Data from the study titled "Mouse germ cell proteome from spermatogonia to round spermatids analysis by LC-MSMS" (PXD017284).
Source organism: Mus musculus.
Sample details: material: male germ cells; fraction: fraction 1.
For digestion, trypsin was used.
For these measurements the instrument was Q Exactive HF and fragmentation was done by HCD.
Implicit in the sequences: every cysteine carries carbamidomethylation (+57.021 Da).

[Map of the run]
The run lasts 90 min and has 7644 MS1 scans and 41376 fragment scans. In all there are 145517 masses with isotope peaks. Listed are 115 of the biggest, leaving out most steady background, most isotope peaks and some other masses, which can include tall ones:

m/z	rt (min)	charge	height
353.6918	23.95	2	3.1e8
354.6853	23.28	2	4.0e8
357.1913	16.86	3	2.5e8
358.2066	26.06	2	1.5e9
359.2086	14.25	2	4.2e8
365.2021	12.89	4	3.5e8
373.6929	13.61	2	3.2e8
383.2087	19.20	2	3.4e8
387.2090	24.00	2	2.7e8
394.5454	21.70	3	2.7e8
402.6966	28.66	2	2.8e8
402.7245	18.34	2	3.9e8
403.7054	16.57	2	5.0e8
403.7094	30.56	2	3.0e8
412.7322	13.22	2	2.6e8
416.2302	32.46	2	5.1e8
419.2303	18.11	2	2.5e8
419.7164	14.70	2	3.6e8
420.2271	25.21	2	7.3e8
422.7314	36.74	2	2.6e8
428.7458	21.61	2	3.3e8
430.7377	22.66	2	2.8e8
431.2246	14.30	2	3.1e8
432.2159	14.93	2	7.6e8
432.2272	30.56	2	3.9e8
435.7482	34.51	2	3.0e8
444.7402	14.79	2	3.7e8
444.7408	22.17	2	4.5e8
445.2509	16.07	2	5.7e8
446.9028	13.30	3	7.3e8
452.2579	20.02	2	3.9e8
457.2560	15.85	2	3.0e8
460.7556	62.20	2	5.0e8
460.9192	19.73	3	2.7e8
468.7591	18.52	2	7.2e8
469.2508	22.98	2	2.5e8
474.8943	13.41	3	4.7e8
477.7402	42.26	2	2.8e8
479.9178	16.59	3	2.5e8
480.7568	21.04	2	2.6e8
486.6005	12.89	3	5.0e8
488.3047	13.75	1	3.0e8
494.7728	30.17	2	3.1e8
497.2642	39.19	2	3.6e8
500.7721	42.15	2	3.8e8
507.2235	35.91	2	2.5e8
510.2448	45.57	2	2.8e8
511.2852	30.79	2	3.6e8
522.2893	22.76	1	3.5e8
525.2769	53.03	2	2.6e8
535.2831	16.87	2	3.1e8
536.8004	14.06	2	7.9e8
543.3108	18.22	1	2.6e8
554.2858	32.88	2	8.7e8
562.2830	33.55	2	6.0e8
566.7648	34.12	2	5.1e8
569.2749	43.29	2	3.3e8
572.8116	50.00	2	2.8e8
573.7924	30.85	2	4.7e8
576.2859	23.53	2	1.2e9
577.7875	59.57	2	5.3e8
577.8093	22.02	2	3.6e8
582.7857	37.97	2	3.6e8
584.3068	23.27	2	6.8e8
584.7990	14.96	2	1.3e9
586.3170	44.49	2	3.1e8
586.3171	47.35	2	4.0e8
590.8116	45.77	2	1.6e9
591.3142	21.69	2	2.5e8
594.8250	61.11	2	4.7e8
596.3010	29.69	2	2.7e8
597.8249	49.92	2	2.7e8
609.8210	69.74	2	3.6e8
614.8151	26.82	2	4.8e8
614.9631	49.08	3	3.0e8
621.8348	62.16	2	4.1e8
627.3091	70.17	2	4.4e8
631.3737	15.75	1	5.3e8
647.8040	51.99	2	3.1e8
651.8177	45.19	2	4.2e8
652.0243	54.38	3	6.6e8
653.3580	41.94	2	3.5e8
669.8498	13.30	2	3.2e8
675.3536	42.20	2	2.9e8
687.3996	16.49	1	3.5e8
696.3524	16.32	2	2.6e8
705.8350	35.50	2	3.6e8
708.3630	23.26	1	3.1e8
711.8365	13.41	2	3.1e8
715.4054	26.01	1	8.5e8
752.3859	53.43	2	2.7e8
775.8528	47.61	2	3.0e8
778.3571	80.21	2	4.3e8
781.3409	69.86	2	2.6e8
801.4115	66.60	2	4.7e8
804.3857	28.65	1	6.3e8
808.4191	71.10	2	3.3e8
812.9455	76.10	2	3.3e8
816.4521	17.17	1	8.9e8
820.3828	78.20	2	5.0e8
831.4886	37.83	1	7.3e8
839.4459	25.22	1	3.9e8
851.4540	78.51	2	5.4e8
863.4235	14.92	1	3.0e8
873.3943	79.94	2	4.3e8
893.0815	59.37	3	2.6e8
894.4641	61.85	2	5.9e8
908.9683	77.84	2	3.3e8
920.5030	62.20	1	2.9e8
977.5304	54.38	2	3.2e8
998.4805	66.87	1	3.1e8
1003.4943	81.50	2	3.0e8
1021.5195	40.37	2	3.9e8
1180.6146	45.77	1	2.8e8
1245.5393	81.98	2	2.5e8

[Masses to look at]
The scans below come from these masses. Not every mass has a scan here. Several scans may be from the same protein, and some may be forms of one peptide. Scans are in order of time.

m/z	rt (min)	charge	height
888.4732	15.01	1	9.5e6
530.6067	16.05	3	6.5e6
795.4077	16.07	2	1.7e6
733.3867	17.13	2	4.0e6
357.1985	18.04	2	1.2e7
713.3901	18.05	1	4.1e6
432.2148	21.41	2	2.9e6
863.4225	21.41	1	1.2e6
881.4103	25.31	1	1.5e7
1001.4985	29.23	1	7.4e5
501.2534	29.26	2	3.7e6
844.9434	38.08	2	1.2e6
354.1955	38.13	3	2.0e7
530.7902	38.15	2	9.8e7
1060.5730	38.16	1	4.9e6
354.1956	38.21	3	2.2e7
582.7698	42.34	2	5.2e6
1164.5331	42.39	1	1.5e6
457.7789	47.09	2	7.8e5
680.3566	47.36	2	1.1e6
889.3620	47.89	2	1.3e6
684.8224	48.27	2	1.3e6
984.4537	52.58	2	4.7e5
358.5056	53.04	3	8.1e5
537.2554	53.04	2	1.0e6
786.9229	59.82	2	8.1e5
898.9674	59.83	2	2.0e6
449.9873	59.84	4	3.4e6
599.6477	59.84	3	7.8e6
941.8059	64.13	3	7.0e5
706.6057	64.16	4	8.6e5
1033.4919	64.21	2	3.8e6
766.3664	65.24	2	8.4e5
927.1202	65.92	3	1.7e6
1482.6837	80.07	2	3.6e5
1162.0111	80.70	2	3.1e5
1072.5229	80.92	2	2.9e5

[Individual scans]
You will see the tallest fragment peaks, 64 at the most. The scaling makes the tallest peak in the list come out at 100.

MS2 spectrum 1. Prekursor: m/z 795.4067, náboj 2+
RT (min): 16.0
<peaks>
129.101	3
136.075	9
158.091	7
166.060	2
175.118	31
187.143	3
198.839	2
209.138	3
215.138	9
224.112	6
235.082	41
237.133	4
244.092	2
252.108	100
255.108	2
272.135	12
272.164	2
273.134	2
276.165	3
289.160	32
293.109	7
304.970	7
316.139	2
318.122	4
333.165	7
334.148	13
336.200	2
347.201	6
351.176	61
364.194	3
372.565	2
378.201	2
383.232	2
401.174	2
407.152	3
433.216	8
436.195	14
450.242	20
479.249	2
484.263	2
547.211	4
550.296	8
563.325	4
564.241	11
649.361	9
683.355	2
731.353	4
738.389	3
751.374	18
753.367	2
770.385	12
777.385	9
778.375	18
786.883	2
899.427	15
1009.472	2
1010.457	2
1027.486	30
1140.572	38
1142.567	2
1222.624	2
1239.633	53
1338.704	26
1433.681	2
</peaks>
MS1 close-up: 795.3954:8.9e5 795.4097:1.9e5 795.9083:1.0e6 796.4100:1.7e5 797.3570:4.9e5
Ranked matches:
* NHVVLQESAQHATR | 0.99
Source protein: CWF19-like protein 1 (Cwf19l1, Q8CI33)
Fragment annotation: 158.091: y1-NH3 | 175.118: y1 | 209.138: internal HV-CO | 224.112: a2 | 235.082: b2-NH3 | 237.133: internal HV | 252.108: b2 | 276.165: y2 | 333.165: b3-H2O | 334.148: b3-NH3 | 336.200: internal HVV | 347.201: y3 | 351.176: b3 | 433.216: b4-NH3 | 450.242: b4 | 484.263: y4 | 563.325: b5 | 683.355: y6 | 738.389: y13 2+ | 753.367: y7-NH3 | 770.385: y7 | 899.427: y8 | 1009.472: y9-H2O | 1010.457: y9-NH3 | 1027.486: y9 | 1140.572: y10 | 1239.633: y11 | 1338.704: y12

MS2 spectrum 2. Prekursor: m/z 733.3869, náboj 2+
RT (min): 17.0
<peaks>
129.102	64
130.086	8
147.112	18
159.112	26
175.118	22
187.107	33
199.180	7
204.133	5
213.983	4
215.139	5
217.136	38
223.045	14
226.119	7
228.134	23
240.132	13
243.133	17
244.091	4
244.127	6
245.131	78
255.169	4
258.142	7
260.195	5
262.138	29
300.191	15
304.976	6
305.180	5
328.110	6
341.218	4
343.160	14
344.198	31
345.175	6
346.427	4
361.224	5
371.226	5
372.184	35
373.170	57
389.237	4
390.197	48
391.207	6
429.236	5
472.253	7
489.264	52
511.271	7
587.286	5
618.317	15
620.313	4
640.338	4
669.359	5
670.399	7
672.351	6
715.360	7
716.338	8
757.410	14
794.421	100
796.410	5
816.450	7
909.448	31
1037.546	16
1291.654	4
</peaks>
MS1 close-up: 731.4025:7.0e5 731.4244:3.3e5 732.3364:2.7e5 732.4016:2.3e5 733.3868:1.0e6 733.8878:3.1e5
Ranked matches:
* SVLEKDPSVHQAR | 0.99
Source protein: Tetratricopeptide repeat protein 1 (Ttc1, Q91Z38)
Fragment annotation: 159.112: a2 | 175.118: y1 | 187.107: b2 | 300.191: b3 | 371.226: internal LEK | 373.170: internal EKD | 429.236: b4 | 511.271: y4 | 620.313: internal PSVHQA | 640.338: y11 2+ | 672.351: b6 | 794.421: y7 | 909.448: y8 | 1037.546: y9 | 1291.654: b12

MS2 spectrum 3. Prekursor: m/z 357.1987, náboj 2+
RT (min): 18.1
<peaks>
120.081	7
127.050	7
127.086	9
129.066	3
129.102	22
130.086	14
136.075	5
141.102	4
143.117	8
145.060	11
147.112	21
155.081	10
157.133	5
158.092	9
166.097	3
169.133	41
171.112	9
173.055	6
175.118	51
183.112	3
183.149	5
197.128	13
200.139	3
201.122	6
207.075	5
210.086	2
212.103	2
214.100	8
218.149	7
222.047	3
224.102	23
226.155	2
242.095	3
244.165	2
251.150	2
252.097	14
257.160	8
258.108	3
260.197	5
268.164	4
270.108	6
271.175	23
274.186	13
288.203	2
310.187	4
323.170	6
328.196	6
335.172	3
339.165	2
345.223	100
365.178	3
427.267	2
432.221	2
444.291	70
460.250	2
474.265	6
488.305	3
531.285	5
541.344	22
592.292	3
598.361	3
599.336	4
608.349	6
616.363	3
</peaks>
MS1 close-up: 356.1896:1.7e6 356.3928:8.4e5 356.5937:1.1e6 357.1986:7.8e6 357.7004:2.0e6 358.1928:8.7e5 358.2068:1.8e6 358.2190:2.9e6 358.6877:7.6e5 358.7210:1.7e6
Ranked matches:
* DGPVAVR | 0.99
Source protein: MKIAA0225 protein (Nup205, Q6ZQG1)
Fragment annotation: 127.086: internal GP-CO | 143.117: internal VA-CO | 145.060: a2 | 155.081: internal GP | 158.092: y1-NH3 | 169.133: internal PV-CO | 171.112: internal VA | 173.055: b2 | 175.118: y1 | 197.128: internal PV | 252.097: b3-H2O | 257.160: y2-NH3 | 268.164: internal PVA | 270.108: b3 | 271.175: y5 2+ | 274.186: y2 | 328.196: y3-NH3 | 345.223: y3 | 427.267: y4-NH3 | 444.291: y4 | 541.344: y5 | 598.361: y6

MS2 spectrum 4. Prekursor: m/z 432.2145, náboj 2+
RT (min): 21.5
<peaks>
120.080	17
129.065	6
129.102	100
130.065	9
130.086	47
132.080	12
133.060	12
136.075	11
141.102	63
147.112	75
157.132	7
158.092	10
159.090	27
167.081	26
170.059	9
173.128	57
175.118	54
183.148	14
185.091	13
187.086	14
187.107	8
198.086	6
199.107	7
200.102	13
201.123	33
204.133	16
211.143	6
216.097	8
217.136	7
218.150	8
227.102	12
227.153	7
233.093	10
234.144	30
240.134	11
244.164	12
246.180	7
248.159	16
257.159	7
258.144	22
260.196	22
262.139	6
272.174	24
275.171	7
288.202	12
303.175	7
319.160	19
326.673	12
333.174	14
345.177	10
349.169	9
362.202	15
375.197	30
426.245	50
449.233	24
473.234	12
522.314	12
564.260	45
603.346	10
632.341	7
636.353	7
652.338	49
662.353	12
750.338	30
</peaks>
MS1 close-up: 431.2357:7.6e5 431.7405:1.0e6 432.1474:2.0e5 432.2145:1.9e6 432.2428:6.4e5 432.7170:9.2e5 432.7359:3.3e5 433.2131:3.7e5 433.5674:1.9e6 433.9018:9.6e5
Ranked matches:
* LWDSSQK | 0.90
* IWDSSQK | 0.05
Source protein: Nucleus accumbens-associated protein 1 (Nacc1, Q7TSZ8) (or a close relative)
Fragment annotation for the first candidate: 129.102: y1-H2O | 130.086: y1-NH3 | 147.112: y1 | 159.090: imm(W) | 257.159: y2-H2O | 258.144: y2-NH3 | 272.174: a2 | 275.171: y2 | 345.177: y3-NH3 | 362.202: y3 | 449.233: y4 | 564.260: y5 | 750.338: y6

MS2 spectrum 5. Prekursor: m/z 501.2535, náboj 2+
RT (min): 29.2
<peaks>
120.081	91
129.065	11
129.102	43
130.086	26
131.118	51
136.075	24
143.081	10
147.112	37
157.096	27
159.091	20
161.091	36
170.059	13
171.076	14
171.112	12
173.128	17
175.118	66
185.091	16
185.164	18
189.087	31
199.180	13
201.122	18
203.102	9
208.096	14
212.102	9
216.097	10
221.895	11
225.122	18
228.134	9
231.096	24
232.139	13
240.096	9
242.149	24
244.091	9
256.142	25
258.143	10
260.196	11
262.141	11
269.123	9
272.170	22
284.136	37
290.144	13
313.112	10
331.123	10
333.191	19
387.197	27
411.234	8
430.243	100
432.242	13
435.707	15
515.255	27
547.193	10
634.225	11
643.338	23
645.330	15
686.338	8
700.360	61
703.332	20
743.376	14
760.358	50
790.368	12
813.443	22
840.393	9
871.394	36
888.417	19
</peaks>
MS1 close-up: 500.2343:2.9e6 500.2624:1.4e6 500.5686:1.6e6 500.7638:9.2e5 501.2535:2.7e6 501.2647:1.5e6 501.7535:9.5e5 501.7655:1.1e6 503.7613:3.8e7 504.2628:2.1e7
Ranked matches:
* LQDSQPWK | 0.99
Source protein: MKIAA0225 protein (Nup205, Q6ZQG1)
Fragment annotation: 129.102: y1-H2O | 130.086: y1-NH3 | 147.112: y1 | 159.091: imm(W) | 225.122: b2-NH3 | 242.149: b2 | 313.112: internal QDS-H2O | 331.123: internal QDS | 333.191: y2 | 430.243: y3 | 435.707: y7-H2O 2+ | 645.330: y5 | 760.358: y6 | 871.394: y7-NH3 | 888.417: y7

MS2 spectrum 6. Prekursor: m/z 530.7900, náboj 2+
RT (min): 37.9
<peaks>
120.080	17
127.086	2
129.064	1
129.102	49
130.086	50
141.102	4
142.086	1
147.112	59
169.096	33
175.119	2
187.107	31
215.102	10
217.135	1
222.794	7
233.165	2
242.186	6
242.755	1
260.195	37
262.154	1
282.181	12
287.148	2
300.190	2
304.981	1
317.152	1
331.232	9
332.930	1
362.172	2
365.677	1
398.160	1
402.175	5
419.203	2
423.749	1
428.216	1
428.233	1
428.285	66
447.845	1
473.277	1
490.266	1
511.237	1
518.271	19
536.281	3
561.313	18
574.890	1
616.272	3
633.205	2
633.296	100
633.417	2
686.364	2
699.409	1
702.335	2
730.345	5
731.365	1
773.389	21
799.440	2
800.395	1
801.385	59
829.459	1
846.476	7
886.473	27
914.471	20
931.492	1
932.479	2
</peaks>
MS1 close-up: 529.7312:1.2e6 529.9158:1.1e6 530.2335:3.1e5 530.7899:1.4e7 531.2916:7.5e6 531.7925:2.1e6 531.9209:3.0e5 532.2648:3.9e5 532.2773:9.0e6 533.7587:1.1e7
Ranked matches:
* DVFRDPALK | 0.99
Source protein: Large ribosomal subunit protein eL27 (Rpl27, P61358)
Fragment annotation: 120.080: imm(F) | 129.102: y1-H2O | 130.086: y1-NH3 | 141.102: internal PA-CO | 147.112: y1 | 169.096: internal PA | 187.107: a2 | 215.102: b2 | 242.186: y2-H2O | 260.195: y2 | 282.181: internal PAL | 317.152: b5 2+ | 331.232: y3 | 362.172: b3 | 365.677: b6 2+ | 419.203: internal FRD | 428.285: y4 | 473.277: y8 2+ | 518.271: b4 | 616.272: b5-NH3 | 633.296: b5 | 699.409: y6 | 730.345: b6 | 773.389: a7 | 801.385: b7 | 829.459: y7-NH3 | 846.476: y7 | 886.473: a8 | 914.471: b8

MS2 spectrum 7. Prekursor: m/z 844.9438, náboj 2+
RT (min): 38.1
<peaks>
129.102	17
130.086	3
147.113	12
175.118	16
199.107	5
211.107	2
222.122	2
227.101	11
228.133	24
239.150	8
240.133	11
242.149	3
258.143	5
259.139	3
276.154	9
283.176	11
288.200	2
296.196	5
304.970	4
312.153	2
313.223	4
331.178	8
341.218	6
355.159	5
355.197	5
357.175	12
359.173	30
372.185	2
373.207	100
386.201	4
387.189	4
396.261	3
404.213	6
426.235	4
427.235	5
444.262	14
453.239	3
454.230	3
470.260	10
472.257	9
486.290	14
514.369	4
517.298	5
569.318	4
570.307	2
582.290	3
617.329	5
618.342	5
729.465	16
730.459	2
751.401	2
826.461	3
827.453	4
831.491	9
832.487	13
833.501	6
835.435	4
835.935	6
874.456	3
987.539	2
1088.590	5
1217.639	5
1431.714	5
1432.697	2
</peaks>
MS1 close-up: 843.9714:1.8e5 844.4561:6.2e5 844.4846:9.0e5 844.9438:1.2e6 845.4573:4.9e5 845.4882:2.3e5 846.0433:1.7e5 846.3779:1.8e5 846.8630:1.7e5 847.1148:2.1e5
Ranked matches:
* QKDVETLQQTIQEK isolated at M+1 | 0.90
Fragment annotation: 129.102: y1-H2O | 130.086: y1-NH3 | 147.113: y1 | 239.150: b2-H2O | 240.133: b2-NH3 | 258.143: y2-H2O | 276.154: y2 | 355.159: b3-NH3 | 372.185: b3 | 386.201: y3-H2O | 387.189: y3-NH3 | 404.213: y3 | 453.239: b4-H2O | 454.230: b4-NH3 | 517.298: y4 | 582.290: b5-H2O | 618.342: y5 | 835.435: prec-H2O 2+ | 835.935: prec-NH3 2+ | 874.456: y7 | 987.539: y8 | 1088.590: y9 | 1217.639: y10 | 1431.714: y12

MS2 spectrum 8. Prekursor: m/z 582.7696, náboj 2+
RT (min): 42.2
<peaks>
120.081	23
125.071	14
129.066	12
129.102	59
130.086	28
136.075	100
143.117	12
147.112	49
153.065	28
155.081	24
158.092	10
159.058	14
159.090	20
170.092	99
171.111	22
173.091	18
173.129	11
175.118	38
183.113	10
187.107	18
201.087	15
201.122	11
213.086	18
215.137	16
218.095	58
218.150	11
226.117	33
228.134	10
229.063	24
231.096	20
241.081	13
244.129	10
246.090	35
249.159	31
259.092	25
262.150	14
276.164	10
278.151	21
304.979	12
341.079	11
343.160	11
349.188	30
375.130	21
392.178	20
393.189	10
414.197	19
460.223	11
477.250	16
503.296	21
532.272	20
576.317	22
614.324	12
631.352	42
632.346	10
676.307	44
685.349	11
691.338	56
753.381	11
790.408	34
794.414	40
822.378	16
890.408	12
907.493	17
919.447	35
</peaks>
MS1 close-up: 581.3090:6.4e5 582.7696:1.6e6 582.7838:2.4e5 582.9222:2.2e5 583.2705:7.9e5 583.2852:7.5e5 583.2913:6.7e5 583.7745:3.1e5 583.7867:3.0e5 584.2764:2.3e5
Ranked matches:
* NMEVDVQAMK | 0.99
Source protein: Sphingosine-1-phosphate lyase 1 (Sgpl1, Q8R0X7)
Fragment annotation: 129.102: y1-H2O | 130.086: y1-NH3 | 147.112: y1 | 218.095: a2 | 229.063: b2-NH3 | 246.090: b2 | 278.151: y2 | 343.160: internal DVQ | 349.188: y3 | 375.130: b3 | 414.197: internal DVQA | 460.223: y8 2+ | 477.250: y4 | 576.317: y5 | 691.338: y6 | 790.408: y7 | 919.447: y8

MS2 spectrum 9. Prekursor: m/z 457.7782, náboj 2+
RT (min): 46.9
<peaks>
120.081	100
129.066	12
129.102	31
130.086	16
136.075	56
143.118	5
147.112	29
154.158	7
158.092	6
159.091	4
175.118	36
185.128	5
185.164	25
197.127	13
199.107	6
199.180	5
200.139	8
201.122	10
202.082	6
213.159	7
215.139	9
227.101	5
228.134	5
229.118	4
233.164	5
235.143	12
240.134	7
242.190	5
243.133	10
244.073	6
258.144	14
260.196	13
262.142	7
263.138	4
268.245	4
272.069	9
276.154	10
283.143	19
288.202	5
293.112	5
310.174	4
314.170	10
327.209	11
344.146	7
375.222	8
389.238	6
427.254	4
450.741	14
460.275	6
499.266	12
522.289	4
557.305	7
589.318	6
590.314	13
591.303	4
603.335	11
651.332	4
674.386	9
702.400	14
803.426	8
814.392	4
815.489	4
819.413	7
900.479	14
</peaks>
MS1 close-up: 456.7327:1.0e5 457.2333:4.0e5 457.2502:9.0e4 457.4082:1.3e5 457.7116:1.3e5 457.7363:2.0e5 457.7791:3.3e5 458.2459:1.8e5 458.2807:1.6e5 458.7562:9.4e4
Ranked matches:
* VLLEAIEK | 0.99
Source protein: Pre-mRNA-processing factor 39 (Prpf39, Q8K2Z2)
Fragment annotation: 129.102: y1-H2O | 130.086: y1-NH3 | 147.112: y1 | 185.164: a2 | 213.159: b2 | 258.144: y2-H2O | 276.154: y2 | 389.238: y3 | 460.275: y4 | 589.318: y5 | 702.400: y6 | 815.489: y7

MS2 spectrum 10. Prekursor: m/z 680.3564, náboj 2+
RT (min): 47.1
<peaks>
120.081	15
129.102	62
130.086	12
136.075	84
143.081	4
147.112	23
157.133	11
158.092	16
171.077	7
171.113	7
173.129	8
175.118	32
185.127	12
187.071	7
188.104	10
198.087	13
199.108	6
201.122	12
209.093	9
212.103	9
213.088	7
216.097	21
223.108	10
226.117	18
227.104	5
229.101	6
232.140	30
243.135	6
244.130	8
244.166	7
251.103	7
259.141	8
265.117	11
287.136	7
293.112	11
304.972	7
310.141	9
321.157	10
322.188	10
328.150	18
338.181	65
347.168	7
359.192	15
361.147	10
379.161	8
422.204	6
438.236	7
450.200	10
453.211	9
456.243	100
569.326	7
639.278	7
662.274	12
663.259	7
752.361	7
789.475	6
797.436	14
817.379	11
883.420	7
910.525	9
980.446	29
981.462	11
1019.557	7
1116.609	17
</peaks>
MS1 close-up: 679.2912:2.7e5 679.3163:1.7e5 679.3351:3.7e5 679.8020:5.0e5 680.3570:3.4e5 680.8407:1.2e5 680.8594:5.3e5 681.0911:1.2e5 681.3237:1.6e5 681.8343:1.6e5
Ranked matches:
* YSQAIEVLPPDK | 0.99
Source protein: Dual specificity protein kinase TTK (Ttk, P35761)
Fragment annotation: 129.102: y1-H2O | 130.086: y1-NH3 | 136.075: imm(Y) | 147.112: y1 | 223.108: a2 | 244.130: y2-H2O | 251.103: b2 | 287.136: internal SQA | 310.141: internal PPD | 359.192: y3 | 361.147: b3-H2O | 379.161: b3 | 422.204: a4 | 438.236: y4-H2O | 450.200: b4 | 456.243: y4 | 569.326: y5 | 797.436: y7 | 910.525: y8

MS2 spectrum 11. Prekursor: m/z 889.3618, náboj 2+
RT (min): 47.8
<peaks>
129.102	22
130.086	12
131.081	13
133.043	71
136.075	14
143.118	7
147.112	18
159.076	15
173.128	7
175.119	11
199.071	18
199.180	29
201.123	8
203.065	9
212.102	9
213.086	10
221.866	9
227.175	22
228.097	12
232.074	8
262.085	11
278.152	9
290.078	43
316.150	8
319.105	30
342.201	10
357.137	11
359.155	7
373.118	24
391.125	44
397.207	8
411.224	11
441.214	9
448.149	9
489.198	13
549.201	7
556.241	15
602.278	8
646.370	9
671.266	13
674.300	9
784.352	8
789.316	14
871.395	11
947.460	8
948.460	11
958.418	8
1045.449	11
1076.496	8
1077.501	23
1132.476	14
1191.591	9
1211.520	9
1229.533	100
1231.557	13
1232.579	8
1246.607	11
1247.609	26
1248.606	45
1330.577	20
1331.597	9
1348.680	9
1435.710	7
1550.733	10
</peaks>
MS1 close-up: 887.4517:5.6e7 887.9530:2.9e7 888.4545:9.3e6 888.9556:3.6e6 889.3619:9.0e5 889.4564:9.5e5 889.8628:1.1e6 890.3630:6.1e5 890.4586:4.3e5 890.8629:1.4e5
Ranked matches:
* SACETPSSSSLDDYMK | 0.99
Source protein: Dual specificity protein kinase TTK (Ttk, P35761)
Fragment annotation: 129.102: y1-H2O | 130.086: y1-NH3 | 131.081: a2 | 133.043: imm(C(cam)) | 136.075: imm(Y) | 147.112: y1 | 159.076: b2 | 278.152: y2 | 316.150: internal SLD | 319.105: b3 | 359.155: internal PSSS | 373.118: internal CET-H2O | 391.125: internal CET | 441.214: y3 | 448.149: b4 | 549.201: b5 | 556.241: y4 | 671.266: y5 | 784.352: y6 | 871.395: y7 | 958.418: y8 | 1045.449: y9 | 1132.476: y10 | 1211.520: y11-H2O | 1229.533: y11 | 1330.577: y12

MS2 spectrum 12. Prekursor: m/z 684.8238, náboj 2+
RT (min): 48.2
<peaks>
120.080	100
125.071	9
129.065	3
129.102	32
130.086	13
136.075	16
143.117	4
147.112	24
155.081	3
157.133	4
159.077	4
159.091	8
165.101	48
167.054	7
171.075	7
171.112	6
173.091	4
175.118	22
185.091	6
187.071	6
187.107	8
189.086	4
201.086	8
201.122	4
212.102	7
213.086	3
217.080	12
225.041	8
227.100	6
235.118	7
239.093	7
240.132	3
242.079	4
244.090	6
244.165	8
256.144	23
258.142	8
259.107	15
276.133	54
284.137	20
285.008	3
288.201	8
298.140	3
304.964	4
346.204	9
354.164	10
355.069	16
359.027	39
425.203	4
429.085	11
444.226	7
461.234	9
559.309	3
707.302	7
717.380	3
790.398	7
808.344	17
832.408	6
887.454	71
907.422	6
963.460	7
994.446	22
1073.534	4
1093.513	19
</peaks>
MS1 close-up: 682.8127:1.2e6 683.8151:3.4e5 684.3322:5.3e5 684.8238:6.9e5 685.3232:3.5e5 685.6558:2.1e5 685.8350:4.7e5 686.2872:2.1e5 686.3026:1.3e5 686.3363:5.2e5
Ranked matches:
* FQVSVTMDDAQK | 0.99
Source protein: Serine/threonine-protein kinase WNK1 (Wnk1, P83741)
Fragment annotation: 120.080: imm(F) | 129.102: y1-H2O | 130.086: y1-NH3 | 147.112: y1 | 258.142: y2-NH3 | 259.107: b2-NH3 | 276.133: b2 | 346.204: y3 | 444.226: b4-H2O | 461.234: y4 | 707.302: y6 | 808.344: y7 | 907.422: y8 | 994.446: y9 | 1093.513: y10

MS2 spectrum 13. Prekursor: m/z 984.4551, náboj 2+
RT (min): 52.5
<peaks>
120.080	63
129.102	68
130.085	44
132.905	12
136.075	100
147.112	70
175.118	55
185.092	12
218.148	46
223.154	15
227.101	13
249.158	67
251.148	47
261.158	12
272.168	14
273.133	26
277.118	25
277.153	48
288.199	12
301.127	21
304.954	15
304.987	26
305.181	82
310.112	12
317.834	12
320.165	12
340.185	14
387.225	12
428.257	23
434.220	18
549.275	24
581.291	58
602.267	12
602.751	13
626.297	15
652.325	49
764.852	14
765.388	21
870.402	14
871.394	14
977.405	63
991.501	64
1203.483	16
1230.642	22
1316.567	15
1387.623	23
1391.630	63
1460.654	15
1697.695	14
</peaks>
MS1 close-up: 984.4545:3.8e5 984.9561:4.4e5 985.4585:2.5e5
Ranked matches:
* YLYHGNNN[+0.9840]PELAFESAK | 0.55
* YLYHGN[+0.9840]NNPELAFESAK | 0.30
* YLYHGNN[+0.9840]NPELAFESAK | 0.15
Source protein: MKIAA0225 protein (Nup205, Q6ZQG1)
Fragment annotation for the first candidate: 120.080: imm(F) | 129.102: y1-H2O | 130.085: y1-NH3 | 136.075: imm(Y) | 147.112: y1 | 218.148: y2 | 227.101: internal PE | 249.158: a2 | 273.133: internal YH-CO | 277.118: internal FE | 277.153: b2 | 301.127: internal YH | 305.181: y3 | 340.185: internal PEL | 434.220: y4 | 581.291: y5 | 602.267: y11-NH3 2+ | 652.325: y6 | 764.852: y14 2+ | 977.405: b8 | 991.501: y9 | 1203.483: b10 | 1316.567: b11 | 1387.623: b12 | 1391.630: y13

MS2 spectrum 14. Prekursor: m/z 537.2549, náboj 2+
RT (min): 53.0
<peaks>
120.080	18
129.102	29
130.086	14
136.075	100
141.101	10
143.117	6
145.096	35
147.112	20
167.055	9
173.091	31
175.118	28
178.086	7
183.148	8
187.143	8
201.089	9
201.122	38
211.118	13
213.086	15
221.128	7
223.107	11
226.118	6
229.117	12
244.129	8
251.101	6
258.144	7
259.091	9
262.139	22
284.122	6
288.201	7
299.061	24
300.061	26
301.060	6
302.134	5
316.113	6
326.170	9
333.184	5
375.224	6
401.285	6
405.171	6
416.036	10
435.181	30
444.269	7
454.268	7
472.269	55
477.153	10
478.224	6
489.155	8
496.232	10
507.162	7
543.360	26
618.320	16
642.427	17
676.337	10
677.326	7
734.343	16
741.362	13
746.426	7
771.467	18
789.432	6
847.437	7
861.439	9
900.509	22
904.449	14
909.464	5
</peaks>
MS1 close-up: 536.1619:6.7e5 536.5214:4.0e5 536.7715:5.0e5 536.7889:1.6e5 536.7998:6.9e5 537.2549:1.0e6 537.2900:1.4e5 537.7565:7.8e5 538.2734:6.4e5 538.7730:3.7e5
Ranked matches:
* YSVDIPLDK, carrying an aluminium ion in place of three protons (+23.958 Da) at an undetermined site | 0.90
Source protein: Large ribosomal subunit protein eL27 (Rpl27, P61358)
Fragment annotation: 129.102: y1-H2O | 130.086: y1-NH3 | 136.075: imm(Y) | 147.112: y1 | 223.107: a2 | 244.129: y2-H2O | 251.101: b2 | 262.139: y2 | 326.170: internal PLD | 375.224: y3 | 454.268: y4-H2O | 472.269: y4 | 489.155: b4

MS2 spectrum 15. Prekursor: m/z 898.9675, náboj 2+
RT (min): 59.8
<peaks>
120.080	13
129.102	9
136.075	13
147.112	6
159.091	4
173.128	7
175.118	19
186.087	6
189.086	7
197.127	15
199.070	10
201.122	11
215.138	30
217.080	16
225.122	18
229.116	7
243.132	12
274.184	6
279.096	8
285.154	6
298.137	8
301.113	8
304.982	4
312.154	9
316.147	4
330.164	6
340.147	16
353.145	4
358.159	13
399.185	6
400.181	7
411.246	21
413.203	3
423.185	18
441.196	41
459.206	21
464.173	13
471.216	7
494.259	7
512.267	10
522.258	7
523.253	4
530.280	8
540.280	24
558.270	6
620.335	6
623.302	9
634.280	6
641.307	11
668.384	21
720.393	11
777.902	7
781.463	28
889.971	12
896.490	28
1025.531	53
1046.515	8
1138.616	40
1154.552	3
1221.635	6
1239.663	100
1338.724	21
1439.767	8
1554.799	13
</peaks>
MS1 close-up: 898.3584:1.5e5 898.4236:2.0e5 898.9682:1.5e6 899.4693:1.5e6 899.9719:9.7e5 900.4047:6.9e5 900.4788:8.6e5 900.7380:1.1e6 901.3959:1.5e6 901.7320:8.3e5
Ranked matches:
* ELDTVTLEDIKEHVR | 0.99
Source protein: 26S proteasome non-ATPase regulatory subunit 3 (Psmd3, P14685)
Fragment annotation: 173.128: internal TV-CO | 175.118: y1 | 189.086: internal DT-CO | 199.070: internal DT-H2O | 201.122: internal TV | 215.138: a2 | 217.080: internal DT | 225.122: b2-H2O | 229.116: internal LD | 243.132: b2 | 274.184: y2 | 298.137: internal DTV-H2O | 316.147: internal DTV | 330.164: a3 | 340.147: b3-H2O | 358.159: b3 | 411.246: y3 | 441.196: b4-H2O | 459.206: b4 | 523.253: y4-NH3 | 530.280: a5 | 540.280: y4 | 558.270: b5 | 620.335: y10 2+ | 641.307: b6-H2O | 668.384: y5 | 720.393: y12 2+ | 777.902: y13 2+ | 781.463: y6 | 889.971: prec-H2O 2+ | 896.490: y7 | 1025.531: y8 | 1138.616: y9 | 1221.635: y10-H2O | 1239.663: y10 | 1338.724: y11 | 1439.767: y12 | 1554.799: y13

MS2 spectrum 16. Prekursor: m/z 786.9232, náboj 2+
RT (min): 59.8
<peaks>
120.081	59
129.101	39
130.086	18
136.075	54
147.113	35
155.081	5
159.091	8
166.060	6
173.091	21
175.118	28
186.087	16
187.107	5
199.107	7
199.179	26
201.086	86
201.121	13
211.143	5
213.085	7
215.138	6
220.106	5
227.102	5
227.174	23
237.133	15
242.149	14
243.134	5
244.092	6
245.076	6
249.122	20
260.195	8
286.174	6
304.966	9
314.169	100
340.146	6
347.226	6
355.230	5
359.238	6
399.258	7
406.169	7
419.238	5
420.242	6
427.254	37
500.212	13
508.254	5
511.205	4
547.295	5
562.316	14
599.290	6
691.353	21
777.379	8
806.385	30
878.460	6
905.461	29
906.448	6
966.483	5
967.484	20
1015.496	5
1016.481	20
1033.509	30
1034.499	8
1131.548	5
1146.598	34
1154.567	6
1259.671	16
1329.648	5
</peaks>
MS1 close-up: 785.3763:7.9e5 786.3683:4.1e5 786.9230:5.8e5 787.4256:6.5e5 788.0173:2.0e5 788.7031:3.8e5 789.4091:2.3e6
Ranked matches:
* AEILLQVDESQSIK | 0.99
Source protein: G kinase-anchoring protein 1 (Gkap1, Q9JMB0)
Fragment annotation: 129.101: y1-H2O | 130.086: y1-NH3 | 147.113: y1 | 173.091: a2 | 199.179: internal IL-CO | 201.086: b2 | 201.121: internal SI | 215.138: internal EI-CO | 227.174: internal IL | 242.149: internal LQ | 243.134: internal EI | 245.076: internal DE | 260.195: y2 | 286.174: a3 | 314.169: b3 | 347.226: y3 | 355.230: internal LLQ | 399.258: a4 | 427.254: b4 | 508.254: y9-H2O 2+ | 562.316: y5 | 691.353: y6 | 806.385: y7 | 905.461: y8 | 1015.496: y9-H2O | 1016.481: y9-NH3 | 1033.509: y9 | 1146.598: y10 | 1259.671: y11

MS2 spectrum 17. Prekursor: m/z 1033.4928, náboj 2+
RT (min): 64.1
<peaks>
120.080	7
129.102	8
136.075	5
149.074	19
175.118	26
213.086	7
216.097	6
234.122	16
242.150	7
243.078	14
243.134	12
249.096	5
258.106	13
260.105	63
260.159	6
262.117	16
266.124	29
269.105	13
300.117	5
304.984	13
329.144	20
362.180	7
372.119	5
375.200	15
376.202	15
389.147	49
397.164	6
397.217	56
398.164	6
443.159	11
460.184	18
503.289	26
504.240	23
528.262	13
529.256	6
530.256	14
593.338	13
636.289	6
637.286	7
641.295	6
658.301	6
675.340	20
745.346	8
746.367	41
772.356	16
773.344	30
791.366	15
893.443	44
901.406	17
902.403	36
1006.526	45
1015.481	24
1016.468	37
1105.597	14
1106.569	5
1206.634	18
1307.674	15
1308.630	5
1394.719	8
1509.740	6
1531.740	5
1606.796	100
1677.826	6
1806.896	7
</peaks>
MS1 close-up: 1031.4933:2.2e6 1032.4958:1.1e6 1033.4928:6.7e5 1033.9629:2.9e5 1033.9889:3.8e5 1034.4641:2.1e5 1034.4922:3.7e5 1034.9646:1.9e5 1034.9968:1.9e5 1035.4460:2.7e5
Ranked matches:
* MQEAPDSTTVIFAGDTNLR | 0.99
Source protein: Tyrosyl-DNA phosphodiesterase 2 (Tdp2, Q9JJX7)
Fragment annotation: 120.080: imm(F) | 175.118: y1 | 213.086: internal PD | 216.097: internal TN | 243.078: b2-NH3 | 258.106: internal QE | 260.105: b2 | 300.117: internal PDS | 329.144: internal QEA | 372.119: b3-NH3 | 389.147: b3 | 443.159: b4-NH3 | 460.184: b4 | 503.289: y4 | 658.301: y6-NH3 | 675.340: y6 | 746.367: y7 | 893.443: y8 | 1006.526: y9 | 1105.597: y10 | 1206.634: y11 | 1307.674: y12 | 1394.719: y13 | 1509.740: y14 | 1606.796: y15 | 1677.826: y16 | 1806.896: y17

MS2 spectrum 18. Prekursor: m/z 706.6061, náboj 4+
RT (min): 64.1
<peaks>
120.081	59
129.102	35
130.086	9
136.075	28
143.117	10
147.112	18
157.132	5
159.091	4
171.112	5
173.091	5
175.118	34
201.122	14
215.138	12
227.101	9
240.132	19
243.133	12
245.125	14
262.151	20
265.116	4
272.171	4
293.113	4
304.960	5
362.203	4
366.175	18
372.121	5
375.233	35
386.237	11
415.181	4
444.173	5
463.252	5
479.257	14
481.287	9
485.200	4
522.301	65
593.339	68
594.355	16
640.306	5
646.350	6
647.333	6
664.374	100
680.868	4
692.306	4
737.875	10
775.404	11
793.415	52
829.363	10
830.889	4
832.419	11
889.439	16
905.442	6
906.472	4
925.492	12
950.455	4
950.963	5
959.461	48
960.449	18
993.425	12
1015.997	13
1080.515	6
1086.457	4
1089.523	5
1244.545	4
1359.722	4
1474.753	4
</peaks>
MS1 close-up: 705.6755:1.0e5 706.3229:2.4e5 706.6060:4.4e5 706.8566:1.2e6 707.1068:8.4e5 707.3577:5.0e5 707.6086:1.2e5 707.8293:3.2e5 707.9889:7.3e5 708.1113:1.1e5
Ranked matches:
* KEKPELAEPSHLN[+0.9840]GPSSDLEAAFLSR | 0.85
* other | 0.15
Source protein: Serine/threonine-protein kinase WNK1 (Wnk1, P83741)
Fragment annotation: 120.081: imm(F) | 175.118: y1 | 201.122: internal LS | 215.138: internal EL-CO | 227.101: internal PE | 240.132: b2-H2O | 243.133: internal EL | 245.125: y2-NH3 | 262.151: y2 | 366.175: internal HLN[+0.9840] | 375.233: y3 | 386.237: b3 | 463.252: b8 2+ | 522.301: y4 | 593.339: y5 | 664.374: y6 | 737.875: b13 2+ | 775.404: y7-H2O | 793.415: y7 | 925.492: b8 | 950.455: b18-H2O 2+ | 950.963: b18-H2O 2+ M+1 | 959.461: b18 2+ | 1015.997: b19 2+ | 1080.515: b20 2+ | 1359.722: b12 | 1474.753: b13

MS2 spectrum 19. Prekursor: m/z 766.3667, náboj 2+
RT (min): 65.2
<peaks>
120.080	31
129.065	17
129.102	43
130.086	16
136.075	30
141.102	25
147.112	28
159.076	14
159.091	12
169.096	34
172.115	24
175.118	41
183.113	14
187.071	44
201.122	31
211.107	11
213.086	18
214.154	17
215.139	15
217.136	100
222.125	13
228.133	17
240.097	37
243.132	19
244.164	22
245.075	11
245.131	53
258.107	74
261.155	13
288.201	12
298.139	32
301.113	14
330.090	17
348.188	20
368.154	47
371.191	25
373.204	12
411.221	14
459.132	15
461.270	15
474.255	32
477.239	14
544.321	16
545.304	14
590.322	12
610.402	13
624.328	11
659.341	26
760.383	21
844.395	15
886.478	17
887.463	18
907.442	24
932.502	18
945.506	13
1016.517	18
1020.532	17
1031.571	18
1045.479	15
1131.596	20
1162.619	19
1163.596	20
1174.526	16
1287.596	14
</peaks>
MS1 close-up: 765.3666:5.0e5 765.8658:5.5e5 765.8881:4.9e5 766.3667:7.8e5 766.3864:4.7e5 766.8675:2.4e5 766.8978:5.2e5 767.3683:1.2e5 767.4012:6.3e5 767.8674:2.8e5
Ranked matches:
* MLLEEEYYLSNK | 0.99
Source protein: Deubiquitinase MYSM1 (Mysm1, Q69Z66)
Fragment annotation: 129.102: y1-H2O | 130.086: y1-NH3 | 136.075: imm(Y) | 147.112: y1 | 217.136: a2 | 245.131: b2 | 261.155: y2 | 348.188: y3 | 461.270: y4 | 624.328: y5 | 1045.479: y8 | 1174.526: y9 | 1287.596: y10
Likely co-fragmented peptide: DAALMVTNDGATILK, charge 2, m/z 766.90; its peaks: 187.071: b2 | 258.107: b3 | 371.191: b4 | 932.502: y9 | 1031.571: y10

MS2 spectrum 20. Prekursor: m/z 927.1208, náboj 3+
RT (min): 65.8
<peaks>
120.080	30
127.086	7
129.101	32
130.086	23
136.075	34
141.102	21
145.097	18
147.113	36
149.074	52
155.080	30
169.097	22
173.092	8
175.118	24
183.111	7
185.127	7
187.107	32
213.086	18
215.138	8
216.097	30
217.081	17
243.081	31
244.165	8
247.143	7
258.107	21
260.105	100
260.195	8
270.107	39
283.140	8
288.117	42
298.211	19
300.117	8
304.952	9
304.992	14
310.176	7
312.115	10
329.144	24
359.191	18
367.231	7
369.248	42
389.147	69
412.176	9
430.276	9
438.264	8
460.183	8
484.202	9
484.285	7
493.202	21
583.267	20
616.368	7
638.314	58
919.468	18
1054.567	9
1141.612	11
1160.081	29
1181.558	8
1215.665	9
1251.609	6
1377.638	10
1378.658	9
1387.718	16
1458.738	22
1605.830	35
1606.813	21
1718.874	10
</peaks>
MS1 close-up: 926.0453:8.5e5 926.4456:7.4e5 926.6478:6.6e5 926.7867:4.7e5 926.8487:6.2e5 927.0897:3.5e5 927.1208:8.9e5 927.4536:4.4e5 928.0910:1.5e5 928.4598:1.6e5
Ranked matches:
* MQEAPDSTTVIFAGDTNLRDQEVIK isolated at M+1 | 0.90
Source protein: Tyrosyl-DNA phosphodiesterase 2 (Tdp2, Q9JJX7)
Fragment annotation: 120.080: imm(F) | 129.101: y1-H2O | 130.086: y1-NH3 | 147.113: y1 | 243.081: b2-NH3 | 260.105: b2 | 260.195: y2 | 300.117: internal PDS | 329.144: internal QEA | 389.147: b3 | 460.183: b4 | 616.368: y5 | 1160.081: y21 2+ | 1215.665: y10 | 1251.609: y23-NH3 2+ | 1387.718: y12 | 1458.738: y13 | 1605.830: y14 | 1718.874: y15

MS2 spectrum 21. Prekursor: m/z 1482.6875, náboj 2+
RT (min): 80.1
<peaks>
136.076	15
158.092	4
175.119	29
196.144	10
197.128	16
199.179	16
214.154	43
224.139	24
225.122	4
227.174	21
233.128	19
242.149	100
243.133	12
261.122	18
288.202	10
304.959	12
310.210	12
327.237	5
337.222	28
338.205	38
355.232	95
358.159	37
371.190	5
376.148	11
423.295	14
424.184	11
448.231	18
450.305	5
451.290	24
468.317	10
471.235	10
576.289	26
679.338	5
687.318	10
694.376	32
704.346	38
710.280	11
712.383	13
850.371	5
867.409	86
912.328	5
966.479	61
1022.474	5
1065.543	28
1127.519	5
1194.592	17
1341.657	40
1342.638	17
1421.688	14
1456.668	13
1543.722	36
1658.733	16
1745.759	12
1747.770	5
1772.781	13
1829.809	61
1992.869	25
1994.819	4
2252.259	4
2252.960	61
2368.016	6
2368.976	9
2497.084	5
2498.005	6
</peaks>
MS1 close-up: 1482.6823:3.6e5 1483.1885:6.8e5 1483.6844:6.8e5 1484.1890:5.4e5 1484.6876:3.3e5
Ranked matches:
* QLIIEDPYYGNDSDFEVVYQQCLR | 0.99
Source protein: Low molecular weight phosphotyrosine protein phosphatase (Acp1, Q9D358)
Fragment annotation: 136.076: imm(Y) | 158.092: y1-NH3 | 175.119: y1 | 199.179: internal LI-CO | 214.154: a2 | 224.139: b2-H2O | 225.122: b2-NH3 | 227.174: internal LI | 233.128: internal PY-CO | 242.149: b2 | 243.133: internal IE | 261.122: internal PY | 288.202: y2 | 327.237: a3 | 337.222: b3-H2O | 338.205: b3-NH3 | 355.232: b3 | 358.159: internal IED | 376.148: internal DPY | 424.184: internal PYY | 448.231: y3 | 450.305: b4-H2O | 451.290: b4-NH3 | 468.317: b4 | 576.289: y4 | 687.318: y5-NH3 | 694.376: b6-H2O | 704.346: y5 | 712.383: b6 | 867.409: y6 | 966.479: y7 | 1065.543: y8 | 1194.592: y9 | 1341.657: y10 | 1456.668: y11 | 1543.722: y12 | 1658.733: y13 | 1772.781: y14 | 1829.809: y15 | 1992.869: y16 | 2252.960: y18 | 2368.016: y19

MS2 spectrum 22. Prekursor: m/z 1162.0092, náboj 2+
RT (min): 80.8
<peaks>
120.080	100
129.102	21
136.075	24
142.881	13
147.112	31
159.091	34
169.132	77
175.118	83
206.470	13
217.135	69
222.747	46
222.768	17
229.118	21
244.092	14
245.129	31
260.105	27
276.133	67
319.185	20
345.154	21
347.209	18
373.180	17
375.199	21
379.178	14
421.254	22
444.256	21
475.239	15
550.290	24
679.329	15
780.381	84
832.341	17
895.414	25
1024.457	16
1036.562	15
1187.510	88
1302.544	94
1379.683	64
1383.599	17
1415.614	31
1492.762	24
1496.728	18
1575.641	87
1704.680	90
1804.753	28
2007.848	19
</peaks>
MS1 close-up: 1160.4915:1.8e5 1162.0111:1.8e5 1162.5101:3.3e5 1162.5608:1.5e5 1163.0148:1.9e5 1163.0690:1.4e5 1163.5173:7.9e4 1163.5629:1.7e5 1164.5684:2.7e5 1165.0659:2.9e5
Ranked matches:
* LMAGFVECLDYEDTEEFVR | 0.99
Source protein: MKIAA0225 protein (Nup205, Q6ZQG1)
Fragment annotation: 120.080: imm(F) | 136.075: imm(Y) | 175.118: y1 | 217.135: a2 | 229.118: internal VE | 245.129: b2 | 260.105: internal MAG | 276.133: internal AGF | 373.180: b4 | 375.199: internal AGFV | 421.254: y3 | 550.290: y4 | 679.329: y5 | 780.381: y6 | 895.414: y7 | 1024.457: y8 | 1187.510: y9 | 1302.544: y10 | 1415.614: y11 | 1575.641: y12 | 1704.680: y13 | 2007.848: y16

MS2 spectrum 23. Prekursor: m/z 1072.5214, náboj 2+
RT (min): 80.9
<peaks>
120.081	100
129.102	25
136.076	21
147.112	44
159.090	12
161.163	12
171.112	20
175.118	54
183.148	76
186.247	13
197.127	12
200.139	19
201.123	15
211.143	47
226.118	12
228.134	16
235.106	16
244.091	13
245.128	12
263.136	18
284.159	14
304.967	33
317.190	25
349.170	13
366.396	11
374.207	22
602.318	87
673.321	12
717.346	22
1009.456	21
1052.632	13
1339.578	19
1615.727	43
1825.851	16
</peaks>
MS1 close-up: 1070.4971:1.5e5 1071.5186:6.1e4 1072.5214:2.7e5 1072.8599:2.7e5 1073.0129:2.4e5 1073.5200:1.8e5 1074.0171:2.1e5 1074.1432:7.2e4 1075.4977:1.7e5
Ranked matches: no confident match

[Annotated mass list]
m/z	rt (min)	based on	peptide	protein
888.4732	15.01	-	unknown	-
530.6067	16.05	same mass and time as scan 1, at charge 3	NHVVLQESAQHATR	Cwf19l1
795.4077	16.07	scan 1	NHVVLQESAQHATR	Cwf19l1
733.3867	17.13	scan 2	SVLEKDPSVHQAR	Ttc1
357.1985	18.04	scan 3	DGPVAVR	Nup205
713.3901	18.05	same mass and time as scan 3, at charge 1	DGPVAVR	Nup205
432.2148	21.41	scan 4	LWDSSQK	Nacc1 (or a close relative)
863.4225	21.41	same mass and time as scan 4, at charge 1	LWDSSQK	Nacc1 (or a close relative)
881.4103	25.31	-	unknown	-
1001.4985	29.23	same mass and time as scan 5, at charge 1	LQDSQPWK	Nup205
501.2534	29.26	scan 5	LQDSQPWK	Nup205
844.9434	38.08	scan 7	QKDVETLQQTIQEK isolated at M+1	-
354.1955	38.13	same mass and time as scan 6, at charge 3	DVFRDPALK	Rpl27
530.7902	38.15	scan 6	DVFRDPALK	Rpl27
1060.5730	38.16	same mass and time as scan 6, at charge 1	DVFRDPALK	Rpl27
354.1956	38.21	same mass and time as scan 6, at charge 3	DVFRDPALK	Rpl27
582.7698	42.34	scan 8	NMEVDVQAMK	Sgpl1
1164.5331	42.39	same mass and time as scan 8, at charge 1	NMEVDVQAMK	Sgpl1
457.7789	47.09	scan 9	VLLEAIEK	Prpf39
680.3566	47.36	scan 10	YSQAIEVLPPDK	Ttk
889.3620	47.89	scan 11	SACETPSSSSLDDYMK	Ttk
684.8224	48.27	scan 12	FQVSVTMDDAQK	Wnk1
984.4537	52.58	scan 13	YLYHGNNN[+0.9840]PELAFESAK (site uncertain)	Nup205
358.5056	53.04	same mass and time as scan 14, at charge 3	YSVDIPLDK and an aluminium ion in place of three protons (+23.958 Da), position not fixed by the fragments	Rpl27
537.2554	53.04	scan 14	YSVDIPLDK plus an aluminium ion in place of three protons (+23.958 Da), site not determined	Rpl27
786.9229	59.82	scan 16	AEILLQVDESQSIK	Gkap1
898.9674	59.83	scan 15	ELDTVTLEDIKEHVR	Psmd3
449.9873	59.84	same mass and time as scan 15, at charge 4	ELDTVTLEDIKEHVR	Psmd3
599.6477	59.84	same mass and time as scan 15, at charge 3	ELDTVTLEDIKEHVR	Psmd3
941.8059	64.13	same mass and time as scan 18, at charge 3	KEKPELAEPSHLN[+0.9840]GPSSDLEAAFLSR	Wnk1
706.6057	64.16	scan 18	KEKPELAEPSHLN[+0.9840]GPSSDLEAAFLSR	Wnk1
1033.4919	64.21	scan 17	MQEAPDSTTVIFAGDTNLR	Tdp2
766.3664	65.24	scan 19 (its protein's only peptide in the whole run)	MLLEEEYYLSNK	Mysm1 (rests on one peptide)
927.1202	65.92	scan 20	MQEAPDSTTVIFAGDTNLRDQEVIK isolated at M+1	Tdp2
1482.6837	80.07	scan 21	QLIIEDPYYGNDSDFEVVYQQCLR	Acp1
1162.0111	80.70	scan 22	LMAGFVECLDYEDTEEFVR	Nup205
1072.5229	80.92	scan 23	unknown	-

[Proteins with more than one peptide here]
- Scans 3, 5, 13 and 22: 4 peptides of MKIAA0225 protein (Nup205, Q6ZQG1). These scans cover residues 373-380, 961-977, 1006-1024 and 1107-1113 of its 2067 residues.
- Scans 6 and 14: 2 peptides of Large ribosomal subunit protein eL27 (Rpl27, P61358). These scans cover residues 85-93 and 99-107 of its 136 residues.
- Scans 10 and 11: 2 peptides of Dual specificity protein kinase TTK (Ttk, P35761). These scans cover residues 87-98 and 448-463 of its 856 residues.
- Scans 12 and 18: 2 peptides of Serine/threonine-protein kinase WNK1 (Wnk1, P83741). These scans cover residues 1855-1866 and 1991-2016 of its 2377 residues.
- Scans 17 and 20: 2 peptides of Tyrosyl-DNA phosphodiesterase 2 (Tdp2, Q9JJX7). These scans cover residues 258-282 of its 370 residues.